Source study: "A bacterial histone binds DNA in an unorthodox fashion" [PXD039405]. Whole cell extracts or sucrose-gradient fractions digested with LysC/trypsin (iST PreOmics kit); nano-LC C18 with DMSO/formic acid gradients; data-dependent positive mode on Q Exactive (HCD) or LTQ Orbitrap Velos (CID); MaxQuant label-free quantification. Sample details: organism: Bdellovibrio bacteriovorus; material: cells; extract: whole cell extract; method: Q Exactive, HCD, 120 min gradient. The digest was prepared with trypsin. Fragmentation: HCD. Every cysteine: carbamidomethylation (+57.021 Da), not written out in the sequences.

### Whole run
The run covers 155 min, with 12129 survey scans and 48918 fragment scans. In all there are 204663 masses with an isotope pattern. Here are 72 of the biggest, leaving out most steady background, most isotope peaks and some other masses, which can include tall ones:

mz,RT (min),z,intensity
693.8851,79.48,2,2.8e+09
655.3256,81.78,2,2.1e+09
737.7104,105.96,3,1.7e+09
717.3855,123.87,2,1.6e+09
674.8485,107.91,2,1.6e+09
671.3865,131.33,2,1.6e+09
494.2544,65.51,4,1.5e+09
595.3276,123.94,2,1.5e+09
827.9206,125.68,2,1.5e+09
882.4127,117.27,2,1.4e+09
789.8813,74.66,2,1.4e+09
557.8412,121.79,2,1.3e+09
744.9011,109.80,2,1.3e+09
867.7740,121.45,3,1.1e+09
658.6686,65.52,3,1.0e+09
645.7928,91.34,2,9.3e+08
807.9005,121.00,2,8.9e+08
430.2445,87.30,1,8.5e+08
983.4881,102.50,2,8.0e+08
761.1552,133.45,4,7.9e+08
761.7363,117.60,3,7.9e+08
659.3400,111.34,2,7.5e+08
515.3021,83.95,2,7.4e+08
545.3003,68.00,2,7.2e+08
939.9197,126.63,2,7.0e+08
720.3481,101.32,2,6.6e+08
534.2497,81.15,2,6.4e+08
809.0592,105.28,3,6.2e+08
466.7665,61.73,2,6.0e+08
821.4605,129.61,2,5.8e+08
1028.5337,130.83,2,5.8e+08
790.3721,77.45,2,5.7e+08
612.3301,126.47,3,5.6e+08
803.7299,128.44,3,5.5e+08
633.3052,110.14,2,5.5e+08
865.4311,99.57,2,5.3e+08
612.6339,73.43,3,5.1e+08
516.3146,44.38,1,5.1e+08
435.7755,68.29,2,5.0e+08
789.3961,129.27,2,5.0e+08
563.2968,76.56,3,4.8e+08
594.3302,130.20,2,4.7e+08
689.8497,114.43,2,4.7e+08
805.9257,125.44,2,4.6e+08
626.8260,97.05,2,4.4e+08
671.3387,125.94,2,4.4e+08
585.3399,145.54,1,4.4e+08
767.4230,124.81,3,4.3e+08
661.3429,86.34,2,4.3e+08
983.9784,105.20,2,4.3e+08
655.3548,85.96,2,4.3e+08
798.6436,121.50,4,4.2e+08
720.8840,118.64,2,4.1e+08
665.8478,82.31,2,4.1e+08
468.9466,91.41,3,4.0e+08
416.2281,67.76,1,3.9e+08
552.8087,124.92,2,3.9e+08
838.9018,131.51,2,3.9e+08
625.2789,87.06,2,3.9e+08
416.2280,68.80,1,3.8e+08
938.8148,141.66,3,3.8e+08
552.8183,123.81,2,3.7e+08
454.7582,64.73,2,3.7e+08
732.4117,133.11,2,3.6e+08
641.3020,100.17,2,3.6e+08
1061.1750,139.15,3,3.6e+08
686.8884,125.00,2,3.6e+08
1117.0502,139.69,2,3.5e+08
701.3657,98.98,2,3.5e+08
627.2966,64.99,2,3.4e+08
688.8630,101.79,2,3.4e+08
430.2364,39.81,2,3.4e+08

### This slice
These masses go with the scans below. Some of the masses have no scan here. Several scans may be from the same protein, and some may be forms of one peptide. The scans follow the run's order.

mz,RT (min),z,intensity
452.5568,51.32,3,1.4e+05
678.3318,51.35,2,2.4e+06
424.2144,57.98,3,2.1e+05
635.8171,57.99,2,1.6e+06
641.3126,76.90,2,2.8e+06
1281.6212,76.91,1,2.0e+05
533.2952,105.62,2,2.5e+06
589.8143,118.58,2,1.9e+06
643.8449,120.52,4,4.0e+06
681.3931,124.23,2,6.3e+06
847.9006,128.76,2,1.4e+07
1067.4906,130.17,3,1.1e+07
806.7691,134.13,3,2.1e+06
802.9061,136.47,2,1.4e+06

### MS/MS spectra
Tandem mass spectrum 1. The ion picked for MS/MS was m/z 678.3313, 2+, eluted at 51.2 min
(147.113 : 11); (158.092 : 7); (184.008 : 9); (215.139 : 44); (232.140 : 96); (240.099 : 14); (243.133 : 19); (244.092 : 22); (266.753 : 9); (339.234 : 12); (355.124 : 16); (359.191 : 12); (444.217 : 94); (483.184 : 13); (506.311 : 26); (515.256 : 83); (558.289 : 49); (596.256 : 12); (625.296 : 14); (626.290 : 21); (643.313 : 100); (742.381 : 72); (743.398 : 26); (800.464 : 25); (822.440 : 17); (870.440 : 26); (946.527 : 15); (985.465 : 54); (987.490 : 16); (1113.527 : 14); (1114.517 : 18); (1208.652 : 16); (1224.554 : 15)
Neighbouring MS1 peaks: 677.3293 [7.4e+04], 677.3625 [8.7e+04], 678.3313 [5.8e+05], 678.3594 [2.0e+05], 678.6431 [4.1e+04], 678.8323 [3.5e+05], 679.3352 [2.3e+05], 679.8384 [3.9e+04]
Proposed sequence: IEQDQVQAPDGR
Probability: 99%
From: GDP-mannose pyrophosphatase (nudF, Q6MIH8)
Fragment annotation: {"y1-NH3": 158.092, "a2": 215.139, "y2": 232.140, "b2": 243.133, "internal QD": 244.092, "y4": 444.217, "y5": 515.256, "y6-NH3": 626.290, "y6": 643.313, "y7": 742.381, "y8": 870.440, "y9": 985.465, "y10": 1113.527, "y11-H2O": 1224.554}

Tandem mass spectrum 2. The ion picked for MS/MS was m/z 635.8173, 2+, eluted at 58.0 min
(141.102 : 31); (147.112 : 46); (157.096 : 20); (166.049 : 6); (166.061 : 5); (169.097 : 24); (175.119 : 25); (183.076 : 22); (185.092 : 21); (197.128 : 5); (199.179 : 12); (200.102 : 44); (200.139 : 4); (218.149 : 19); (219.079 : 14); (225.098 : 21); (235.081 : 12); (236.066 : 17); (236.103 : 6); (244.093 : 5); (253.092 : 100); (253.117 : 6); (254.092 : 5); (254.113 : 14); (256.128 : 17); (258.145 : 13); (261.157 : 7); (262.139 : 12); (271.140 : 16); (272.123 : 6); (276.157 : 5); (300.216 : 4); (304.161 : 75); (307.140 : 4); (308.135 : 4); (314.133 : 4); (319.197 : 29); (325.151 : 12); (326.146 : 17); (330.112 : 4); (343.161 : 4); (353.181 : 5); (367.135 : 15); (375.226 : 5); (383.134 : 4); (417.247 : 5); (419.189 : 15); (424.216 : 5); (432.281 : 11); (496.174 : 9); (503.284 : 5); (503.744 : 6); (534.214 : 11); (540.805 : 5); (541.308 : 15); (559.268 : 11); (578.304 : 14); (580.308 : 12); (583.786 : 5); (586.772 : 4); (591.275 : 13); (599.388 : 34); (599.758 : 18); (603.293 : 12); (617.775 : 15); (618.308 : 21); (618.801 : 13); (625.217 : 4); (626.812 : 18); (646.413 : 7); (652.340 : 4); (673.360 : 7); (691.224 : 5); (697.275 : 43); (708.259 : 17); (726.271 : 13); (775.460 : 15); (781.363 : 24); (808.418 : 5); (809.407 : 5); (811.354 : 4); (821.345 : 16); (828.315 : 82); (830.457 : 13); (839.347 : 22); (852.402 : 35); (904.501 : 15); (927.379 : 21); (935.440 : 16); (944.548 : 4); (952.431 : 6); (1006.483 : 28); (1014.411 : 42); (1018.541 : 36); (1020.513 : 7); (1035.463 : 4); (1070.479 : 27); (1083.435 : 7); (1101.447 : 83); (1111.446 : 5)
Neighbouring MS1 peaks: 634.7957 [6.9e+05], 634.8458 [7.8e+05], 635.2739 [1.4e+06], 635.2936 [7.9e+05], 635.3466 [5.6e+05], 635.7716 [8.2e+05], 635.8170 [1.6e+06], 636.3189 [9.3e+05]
Proposed sequence: DHNEETLLTAK
Probability: 99%
From: GDP-mannose pyrophosphatase (nudF, Q6MIH8)
Fragment annotation: {"y1": 147.112, "y2-H2O": 200.139, "y2": 218.149, "a2": 225.098, "b2-H2O": 235.081, "b2": 253.092, "y3": 319.197, "b3": 367.135, "y4": 432.281, "b4": 496.174, "y10²⁺": 578.304, "b5": 625.217, "p-H2O²⁺": 626.812, "y6": 646.413, "b6-H2O": 708.259, "b6": 726.271, "y7": 775.460, "a7": 811.354, "b7-H2O": 821.345, "b7": 839.347, "y8": 904.501, "b8": 952.431, "y9": 1018.541, "b9-H2O": 1035.463}
Another precursor seems to contribute: APSSVMYDDER (2+), giving b2 169.097, y1 175.119, b3 256.128, y2 304.161, b4 343.161, y3 419.189, y4 534.214, y5 697.275, y6 828.315, y9 1101.447

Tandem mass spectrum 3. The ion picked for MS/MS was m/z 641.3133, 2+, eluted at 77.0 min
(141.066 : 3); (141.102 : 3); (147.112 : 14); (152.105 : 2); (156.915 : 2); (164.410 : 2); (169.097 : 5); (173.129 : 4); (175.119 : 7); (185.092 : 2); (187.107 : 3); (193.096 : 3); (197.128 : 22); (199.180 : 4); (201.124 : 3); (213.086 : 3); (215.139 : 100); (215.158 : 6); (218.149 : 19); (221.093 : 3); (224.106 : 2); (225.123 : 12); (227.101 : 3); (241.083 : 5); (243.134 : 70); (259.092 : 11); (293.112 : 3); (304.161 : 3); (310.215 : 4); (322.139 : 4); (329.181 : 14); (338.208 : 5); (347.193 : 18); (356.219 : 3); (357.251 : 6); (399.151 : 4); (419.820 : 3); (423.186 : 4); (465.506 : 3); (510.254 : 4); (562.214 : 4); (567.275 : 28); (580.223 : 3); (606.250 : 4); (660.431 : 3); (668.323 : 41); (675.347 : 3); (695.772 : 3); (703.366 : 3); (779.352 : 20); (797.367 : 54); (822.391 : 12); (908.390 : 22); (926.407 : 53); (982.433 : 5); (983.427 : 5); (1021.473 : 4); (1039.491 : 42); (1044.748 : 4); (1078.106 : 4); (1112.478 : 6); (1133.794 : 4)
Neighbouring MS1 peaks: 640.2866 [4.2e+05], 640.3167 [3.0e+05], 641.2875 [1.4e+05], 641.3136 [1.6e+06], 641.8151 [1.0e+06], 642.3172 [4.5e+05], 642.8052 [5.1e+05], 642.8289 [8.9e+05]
Proposed sequence: ELLEETGYEAK
Probability: 99%
From: GDP-mannose pyrophosphatase (nudF, Q6MIH8)
Fragment annotation: {"y1": 147.112, "internal GY-CO": 193.096, "y2-NH3": 201.124, "a2": 215.139, "y2": 218.149, "internal GY": 221.093, "b2-H2O": 225.123, "internal EE-H2O": 241.083, "b2": 243.134, "internal EE": 259.092, "internal YE": 293.112, "internal TGY": 322.139, "y3-H2O": 329.181, "b3-H2O": 338.208, "y3": 347.193, "b3": 356.219, "y4": 510.254, "y5": 567.275, "y6": 668.323, "y7-H2O": 779.352, "y7": 797.367, "y8-H2O": 908.390, "y8": 926.407, "y9-H2O": 1021.473, "y9": 1039.491}

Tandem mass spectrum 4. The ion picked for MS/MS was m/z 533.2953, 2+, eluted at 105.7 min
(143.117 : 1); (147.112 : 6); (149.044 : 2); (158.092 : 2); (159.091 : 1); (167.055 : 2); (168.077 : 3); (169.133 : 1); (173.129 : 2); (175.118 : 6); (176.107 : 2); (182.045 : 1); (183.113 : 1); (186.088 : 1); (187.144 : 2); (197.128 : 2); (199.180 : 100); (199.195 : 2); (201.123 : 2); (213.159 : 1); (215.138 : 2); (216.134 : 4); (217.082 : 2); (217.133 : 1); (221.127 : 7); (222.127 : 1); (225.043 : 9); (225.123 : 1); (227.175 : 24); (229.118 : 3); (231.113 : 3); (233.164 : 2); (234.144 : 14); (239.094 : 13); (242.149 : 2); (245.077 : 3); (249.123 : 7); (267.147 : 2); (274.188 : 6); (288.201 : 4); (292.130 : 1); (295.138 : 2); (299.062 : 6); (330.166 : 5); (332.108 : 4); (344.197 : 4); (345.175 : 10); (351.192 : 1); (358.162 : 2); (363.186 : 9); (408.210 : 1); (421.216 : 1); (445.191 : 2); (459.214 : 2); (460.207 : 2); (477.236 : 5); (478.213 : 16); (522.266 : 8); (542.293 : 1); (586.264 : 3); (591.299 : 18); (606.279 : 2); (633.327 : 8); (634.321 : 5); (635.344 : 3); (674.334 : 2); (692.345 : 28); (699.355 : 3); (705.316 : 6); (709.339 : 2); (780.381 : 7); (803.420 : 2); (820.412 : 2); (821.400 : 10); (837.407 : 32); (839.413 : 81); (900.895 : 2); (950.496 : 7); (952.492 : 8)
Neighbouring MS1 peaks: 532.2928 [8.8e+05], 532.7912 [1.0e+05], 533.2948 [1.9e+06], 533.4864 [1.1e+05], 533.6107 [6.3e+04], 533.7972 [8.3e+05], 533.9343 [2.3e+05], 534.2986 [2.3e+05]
Proposed sequence: LIFTLDESK
Probability: 99%
From: Uncharacterized protein (Bd0214, Q6MR82)
Fragment annotation: {"y1": 147.112, "internal TL-CO": 187.144, "internal TL-H2O": 197.128, "a2": 199.180, "internal LD-CO": 201.123, "internal TL": 215.138, "y2-H2O": 216.134, "internal ES": 217.082, "internal FT-CO": 221.127, "b2": 227.175, "internal LD": 229.118, "internal FT-H2O": 231.113, "y2": 234.144, "internal DE": 245.077, "internal FT": 249.123, "internal TLD": 330.166, "internal DES": 332.108, "y3-H2O": 345.175, "internal LDE": 358.162, "y3": 363.186, "internal LDES": 445.191, "y4-H2O": 460.207, "internal FTLD": 477.236, "y4": 478.213, "y5": 591.299, "y6-H2O": 674.334, "y6": 692.345, "y7-H2O": 821.400, "y7": 839.413, "y8": 952.492}

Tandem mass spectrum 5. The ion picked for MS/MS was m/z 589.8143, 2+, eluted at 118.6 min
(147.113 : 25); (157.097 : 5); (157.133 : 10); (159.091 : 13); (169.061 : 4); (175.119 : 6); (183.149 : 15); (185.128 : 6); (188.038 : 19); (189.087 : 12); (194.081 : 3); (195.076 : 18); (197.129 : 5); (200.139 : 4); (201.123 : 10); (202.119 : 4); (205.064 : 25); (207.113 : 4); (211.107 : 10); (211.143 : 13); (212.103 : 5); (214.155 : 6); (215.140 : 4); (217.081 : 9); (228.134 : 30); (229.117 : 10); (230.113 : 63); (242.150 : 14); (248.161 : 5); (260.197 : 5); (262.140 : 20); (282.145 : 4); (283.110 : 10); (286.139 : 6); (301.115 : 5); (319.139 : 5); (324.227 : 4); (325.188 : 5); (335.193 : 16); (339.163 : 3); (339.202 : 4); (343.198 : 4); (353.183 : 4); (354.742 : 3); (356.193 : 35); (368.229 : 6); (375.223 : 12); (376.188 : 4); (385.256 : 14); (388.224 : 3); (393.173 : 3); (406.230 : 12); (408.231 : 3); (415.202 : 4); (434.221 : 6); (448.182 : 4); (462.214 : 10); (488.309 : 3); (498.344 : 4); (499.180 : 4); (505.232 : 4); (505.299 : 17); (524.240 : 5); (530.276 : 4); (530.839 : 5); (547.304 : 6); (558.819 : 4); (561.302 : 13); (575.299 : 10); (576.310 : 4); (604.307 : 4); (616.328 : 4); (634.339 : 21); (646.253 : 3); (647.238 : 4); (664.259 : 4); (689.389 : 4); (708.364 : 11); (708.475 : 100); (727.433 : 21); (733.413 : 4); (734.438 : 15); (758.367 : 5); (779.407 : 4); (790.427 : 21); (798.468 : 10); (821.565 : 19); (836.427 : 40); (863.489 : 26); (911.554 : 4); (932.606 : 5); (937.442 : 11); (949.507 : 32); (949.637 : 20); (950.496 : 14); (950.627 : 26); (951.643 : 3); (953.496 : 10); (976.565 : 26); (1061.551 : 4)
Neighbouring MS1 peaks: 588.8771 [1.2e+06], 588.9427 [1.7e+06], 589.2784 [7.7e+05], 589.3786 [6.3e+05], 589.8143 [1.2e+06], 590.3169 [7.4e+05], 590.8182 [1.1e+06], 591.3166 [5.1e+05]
Proposed sequence: TQIGAFWLDK
Probability: 99%
From: GDP-mannose pyrophosphatase (nudF, Q6MIH8)
Fragment annotation: {"y1": 147.113, "W immonium": 159.091, "a2": 202.119, "b2-H2O": 212.103, "b2": 230.113, "internal IGA": 242.150, "y2": 262.140, "b3-H2O": 325.188, "b3": 343.198, "y3": 375.223, "internal GAFW": 462.214, "y4": 561.302, "y5": 708.364, "y6": 779.407, "y7": 836.427, "y8": 949.507}
Another precursor seems to contribute: SEEGNFFYGVEVASTK (3+), giving b2 217.081, y2 248.161, y3 335.193, y4 406.230, y5 505.299, y6 634.339, b6 664.259, y7 733.413, y8 790.427, y9 953.496

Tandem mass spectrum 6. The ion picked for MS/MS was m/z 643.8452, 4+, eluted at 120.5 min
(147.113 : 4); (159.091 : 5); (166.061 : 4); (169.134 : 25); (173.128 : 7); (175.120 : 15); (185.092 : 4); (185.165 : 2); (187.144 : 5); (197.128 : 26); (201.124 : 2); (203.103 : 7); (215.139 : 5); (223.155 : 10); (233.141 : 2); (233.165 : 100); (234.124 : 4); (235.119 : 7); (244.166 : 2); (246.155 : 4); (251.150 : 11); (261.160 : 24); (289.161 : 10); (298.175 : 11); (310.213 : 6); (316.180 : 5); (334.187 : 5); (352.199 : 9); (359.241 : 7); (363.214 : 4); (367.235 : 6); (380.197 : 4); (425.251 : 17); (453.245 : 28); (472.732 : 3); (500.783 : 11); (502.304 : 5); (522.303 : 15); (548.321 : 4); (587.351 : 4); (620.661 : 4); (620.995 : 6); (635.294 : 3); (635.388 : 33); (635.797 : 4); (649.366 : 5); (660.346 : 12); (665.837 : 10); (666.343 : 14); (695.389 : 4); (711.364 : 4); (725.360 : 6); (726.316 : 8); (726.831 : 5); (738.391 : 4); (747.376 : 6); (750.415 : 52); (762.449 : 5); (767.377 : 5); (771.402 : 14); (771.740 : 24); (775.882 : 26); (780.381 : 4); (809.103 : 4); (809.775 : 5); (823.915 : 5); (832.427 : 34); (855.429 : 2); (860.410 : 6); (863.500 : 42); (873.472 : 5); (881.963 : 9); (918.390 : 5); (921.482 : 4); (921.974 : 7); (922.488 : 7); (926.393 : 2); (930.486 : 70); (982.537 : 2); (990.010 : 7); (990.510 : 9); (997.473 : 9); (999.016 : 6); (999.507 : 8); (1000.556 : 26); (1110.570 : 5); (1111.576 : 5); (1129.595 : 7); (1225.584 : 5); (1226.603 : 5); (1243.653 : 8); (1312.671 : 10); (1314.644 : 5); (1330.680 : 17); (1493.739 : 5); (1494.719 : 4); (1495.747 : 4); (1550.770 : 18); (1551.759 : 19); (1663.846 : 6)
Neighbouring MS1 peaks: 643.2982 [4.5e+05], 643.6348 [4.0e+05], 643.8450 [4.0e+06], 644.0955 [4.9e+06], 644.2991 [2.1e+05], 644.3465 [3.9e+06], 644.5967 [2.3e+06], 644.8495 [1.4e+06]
Proposed sequence: FLTTIHPVIGYSNEHIDLYLAR
Probability: 99%
From: GDP-mannose pyrophosphatase (nudF, Q6MIH8)
Fragment annotation: {"internal PV-CO": 169.134, "y1": 175.120, "internal TT-H2O": 185.092, "internal LT-CO": 187.144, "internal PV": 197.128, "internal TT": 203.103, "internal LT": 215.139, "internal IH-CO": 223.155, "a2": 233.165, "internal HP": 235.119, "y2": 246.155, "internal IH": 251.150, "b2": 261.160, "internal PVI": 310.213, "y8³⁺": 334.187, "internal TIH": 352.199, "y3": 359.241, "internal PVIG": 367.235, "internal TTIH": 453.245, "y8²⁺": 500.783, "y4": 522.303, "y16³⁺": 620.661, "y16³⁺ iso1": 620.995, "y5": 635.388, "y11²⁺": 665.837, "y17³⁺": 666.343, "b6-H2O": 695.389, "y12²⁺": 747.376, "y6": 750.415, "y13-NH3²⁺": 767.377, "y20³⁺": 771.402, "y20³⁺ iso1": 771.740, "y13²⁺": 775.882, "y21³⁺": 809.103, "y14-NH3²⁺": 823.915, "y14²⁺": 832.427, "b15²⁺": 855.429, "y7": 863.500, "y15²⁺": 881.963, "y16-H2O²⁺": 921.482, "y16-NH3²⁺": 921.974, "y16²⁺": 930.486, "y8-H2O": 982.537, "y17-H2O²⁺": 990.010, "y17-NH3²⁺": 990.510, "y17²⁺": 999.016, "y8": 1000.556, "y9-H2O": 1111.576, "y9": 1129.595, "y10-NH3": 1226.603, "y10": 1243.653, "y11-H2O": 1312.671, "y11": 1330.680, "y12": 1493.739, "y13": 1550.770, "y14": 1663.846}

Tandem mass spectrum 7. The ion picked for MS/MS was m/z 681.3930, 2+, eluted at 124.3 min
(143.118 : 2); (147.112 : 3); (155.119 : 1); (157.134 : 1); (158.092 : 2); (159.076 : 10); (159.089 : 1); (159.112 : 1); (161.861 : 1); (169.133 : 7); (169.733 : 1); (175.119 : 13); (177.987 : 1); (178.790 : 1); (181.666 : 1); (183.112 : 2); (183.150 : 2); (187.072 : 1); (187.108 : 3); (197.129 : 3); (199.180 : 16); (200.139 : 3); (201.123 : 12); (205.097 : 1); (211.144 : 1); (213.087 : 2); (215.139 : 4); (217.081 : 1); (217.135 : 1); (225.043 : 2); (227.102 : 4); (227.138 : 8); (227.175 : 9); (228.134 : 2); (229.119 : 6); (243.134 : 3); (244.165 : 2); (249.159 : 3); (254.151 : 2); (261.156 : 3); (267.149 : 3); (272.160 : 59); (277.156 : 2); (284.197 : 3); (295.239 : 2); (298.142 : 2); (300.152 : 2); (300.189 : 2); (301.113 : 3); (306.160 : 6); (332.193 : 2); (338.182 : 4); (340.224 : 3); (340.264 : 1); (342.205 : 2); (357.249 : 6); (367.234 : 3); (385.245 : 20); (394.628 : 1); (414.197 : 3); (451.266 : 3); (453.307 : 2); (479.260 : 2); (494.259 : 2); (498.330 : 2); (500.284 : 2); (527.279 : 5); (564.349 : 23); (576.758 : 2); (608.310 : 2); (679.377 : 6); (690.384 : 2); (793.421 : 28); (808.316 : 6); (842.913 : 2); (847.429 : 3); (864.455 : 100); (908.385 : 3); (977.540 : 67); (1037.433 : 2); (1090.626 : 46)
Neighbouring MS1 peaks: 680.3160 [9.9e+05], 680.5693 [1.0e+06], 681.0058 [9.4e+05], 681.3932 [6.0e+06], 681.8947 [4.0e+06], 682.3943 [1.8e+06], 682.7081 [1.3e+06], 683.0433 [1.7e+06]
Proposed sequence: TGILIANDLLYR
Probability: 90%
Alternatives: TGILIANDILYR, 10%
Leucine and isoleucine cannot be told apart here.
From: Uncharacterized protein (Bd0475, Q6MQJ1)
Fragment annotation (best match): {"y1-NH3": 158.092, "b2": 159.076, "y1": 175.119, "internal IL-CO": 199.180, "internal DL-CO": 201.123, "internal IL": 227.175, "internal DL": 229.119, "a3": 244.165, "internal LY-CO": 249.159, "b3-H2O": 254.151, "b3": 272.160, "internal LY": 277.156, "internal GIL": 284.197, "internal AND": 301.113, "y2": 338.182, "a4": 357.249, "b4-H2O": 367.234, "b4": 385.245, "internal IAND": 414.197, "y3": 451.266, "b5": 498.330, "y4": 564.349, "y5": 679.377, "y6": 793.421, "y7-NH3": 847.429, "y7": 864.455, "y8": 977.540, "y9": 1090.626}

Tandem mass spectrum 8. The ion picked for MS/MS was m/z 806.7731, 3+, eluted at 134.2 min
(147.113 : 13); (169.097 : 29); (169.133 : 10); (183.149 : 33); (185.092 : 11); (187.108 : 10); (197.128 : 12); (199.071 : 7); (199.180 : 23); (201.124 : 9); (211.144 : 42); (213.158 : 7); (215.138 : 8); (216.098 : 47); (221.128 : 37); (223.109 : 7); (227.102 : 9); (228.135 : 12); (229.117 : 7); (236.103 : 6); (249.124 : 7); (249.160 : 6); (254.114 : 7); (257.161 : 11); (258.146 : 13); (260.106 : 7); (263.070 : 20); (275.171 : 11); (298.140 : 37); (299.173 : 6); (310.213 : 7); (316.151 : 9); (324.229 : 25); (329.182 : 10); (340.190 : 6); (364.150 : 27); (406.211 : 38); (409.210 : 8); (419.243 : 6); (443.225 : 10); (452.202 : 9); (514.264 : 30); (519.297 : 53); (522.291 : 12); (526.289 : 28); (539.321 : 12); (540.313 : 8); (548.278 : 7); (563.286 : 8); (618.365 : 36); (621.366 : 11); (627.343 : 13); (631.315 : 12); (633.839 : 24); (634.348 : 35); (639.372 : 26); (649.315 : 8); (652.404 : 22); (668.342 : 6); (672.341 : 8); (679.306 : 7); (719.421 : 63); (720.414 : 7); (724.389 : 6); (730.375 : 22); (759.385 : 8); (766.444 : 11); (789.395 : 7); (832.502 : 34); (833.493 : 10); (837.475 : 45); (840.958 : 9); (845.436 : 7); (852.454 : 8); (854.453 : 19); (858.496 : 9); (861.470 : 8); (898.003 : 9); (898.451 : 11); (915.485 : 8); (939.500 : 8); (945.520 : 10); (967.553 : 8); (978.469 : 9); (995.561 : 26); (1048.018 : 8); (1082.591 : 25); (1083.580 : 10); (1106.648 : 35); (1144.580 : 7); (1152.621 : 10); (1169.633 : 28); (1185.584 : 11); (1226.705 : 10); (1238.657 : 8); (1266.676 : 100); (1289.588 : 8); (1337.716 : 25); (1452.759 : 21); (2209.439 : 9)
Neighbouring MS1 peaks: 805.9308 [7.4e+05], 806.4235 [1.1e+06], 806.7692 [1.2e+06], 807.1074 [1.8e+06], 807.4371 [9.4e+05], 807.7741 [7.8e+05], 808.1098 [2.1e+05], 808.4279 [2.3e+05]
Proposed sequence: VSEPIISQINAPSSYLTVLMQK
Probability: 99%
From: Uncharacterized protein (Bd0214, Q6MR82)
Fragment annotation: {"y1": 147.113, "b2-H2O": 169.097, "internal PI-CO": 183.149, "internal PS": 185.092, "b2": 187.108, "internal LT-H2O": 197.128, "internal IS": 201.124, "internal PI": 211.144, "internal VL": 213.158, "internal LT": 215.138, "internal SQ": 216.098, "internal EP": 227.102, "internal IN": 228.135, "y2-H2O": 257.161, "y2-NH3": 258.146, "internal MQ": 260.106, "y2": 275.171, "b3-H2O": 298.140, "internal INA": 299.173, "b3": 316.151, "internal PII": 324.229, "internal ISQ": 329.182, "internal EPI": 340.190, "y3": 406.211, "internal SQIN": 443.225, "y4": 519.297, "b5": 526.289, "internal PIISQ": 539.321, "y5": 618.365, "b6-H2O": 621.366, "y11²⁺": 633.839, "b6": 639.372, "internal PSSYLT": 649.315, "internal PIISQI": 652.404, "y6": 719.421, "y7": 832.502, "b8": 854.453, "b9": 967.553, "y8": 995.561, "y9": 1082.591, "b11": 1152.621, "y10": 1169.633, "y11": 1266.676, "y12": 1337.716}

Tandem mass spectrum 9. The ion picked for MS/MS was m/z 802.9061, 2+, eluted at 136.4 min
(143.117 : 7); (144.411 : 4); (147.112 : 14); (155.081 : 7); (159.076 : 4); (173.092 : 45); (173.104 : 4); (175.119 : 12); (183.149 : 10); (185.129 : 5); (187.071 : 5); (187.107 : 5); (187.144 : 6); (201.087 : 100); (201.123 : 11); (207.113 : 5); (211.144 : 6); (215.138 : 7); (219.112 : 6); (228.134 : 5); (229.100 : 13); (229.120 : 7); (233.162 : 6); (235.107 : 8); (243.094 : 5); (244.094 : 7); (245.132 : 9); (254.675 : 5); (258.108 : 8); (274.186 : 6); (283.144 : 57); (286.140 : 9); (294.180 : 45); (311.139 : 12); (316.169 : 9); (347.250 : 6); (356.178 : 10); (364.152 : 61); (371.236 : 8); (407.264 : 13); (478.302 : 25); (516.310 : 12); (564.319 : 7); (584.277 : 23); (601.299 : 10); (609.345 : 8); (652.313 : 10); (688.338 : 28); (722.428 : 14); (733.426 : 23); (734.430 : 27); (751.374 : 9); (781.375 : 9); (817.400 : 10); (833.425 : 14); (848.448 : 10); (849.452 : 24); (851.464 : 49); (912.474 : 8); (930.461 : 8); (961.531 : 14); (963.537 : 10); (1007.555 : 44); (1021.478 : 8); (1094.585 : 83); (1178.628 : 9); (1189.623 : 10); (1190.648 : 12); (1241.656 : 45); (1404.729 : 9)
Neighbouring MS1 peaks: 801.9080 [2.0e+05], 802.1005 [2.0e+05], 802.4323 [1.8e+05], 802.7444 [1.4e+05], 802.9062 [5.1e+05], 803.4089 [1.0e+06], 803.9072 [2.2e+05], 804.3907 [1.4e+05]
Proposed sequence: AEYFSGVELMAIFK
Probability: 99%
From: Uncharacterized protein (Bd0475, Q6MQJ1)
Fragment annotation: {"y1": 147.112, "a2": 173.092, "internal AI": 185.129, "b2": 201.087, "internal VE-CO": 201.123, "internal FS-CO": 207.113, "internal VE": 229.120, "internal FS": 235.107, "internal LM": 245.132, "internal YF-CO": 283.144, "internal GVE": 286.140, "y2": 294.180, "internal YF": 311.139, "internal LMA": 316.169, "b3": 364.152, "y3": 407.264, "y4": 478.302, "y5": 609.345, "y6": 722.428, "y7": 851.464, "y9": 1007.555, "y10": 1094.585, "y11": 1241.656, "y12": 1404.729}

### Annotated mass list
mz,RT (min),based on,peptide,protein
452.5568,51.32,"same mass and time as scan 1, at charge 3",IEQDQVQAPDGR,nudF
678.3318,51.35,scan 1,IEQDQVQAPDGR,nudF
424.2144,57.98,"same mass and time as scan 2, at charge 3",DHNEETLLTAK,nudF
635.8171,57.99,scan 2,DHNEETLLTAK,nudF
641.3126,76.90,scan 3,ELLEETGYEAK,nudF
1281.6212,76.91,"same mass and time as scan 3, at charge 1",ELLEETGYEAK,nudF
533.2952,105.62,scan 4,LIFTLDESK,Uncharacterized protein (Q6MR82)
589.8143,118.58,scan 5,TQIGAFWLDK,nudF
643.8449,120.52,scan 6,FLTTIHPVIGYSNEHIDLYLAR,nudF
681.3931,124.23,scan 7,TGILIANDLLYR,Uncharacterized protein (Q6MQJ1)
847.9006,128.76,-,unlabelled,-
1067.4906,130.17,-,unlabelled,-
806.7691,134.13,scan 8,VSEPIISQINAPSSYLTVLMQK,Uncharacterized protein (Q6MR82)
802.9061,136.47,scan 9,AEYFSGVELMAIFK,Uncharacterized protein (Q6MQJ1)

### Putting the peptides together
- Scans 1, 2, 3, 5 and 6: 5 peptides of GDP-mannose pyrophosphatase (nudF, Q6MIH8). These scans cover residues 22-33, 80-90, 92-102, 106-127 and 166-175 of its 182 residues.
- Scans 4 and 8: 2 peptides of Uncharacterized protein (Bd0214, Q6MR82). These scans cover residues 45-66 and 279-287 of its 288 residues.
- Scans 7 and 9: 2 peptides of Uncharacterized protein (Bd0475, Q6MQJ1). These scans cover residues 79-90 and 95-108 of its 228 residues.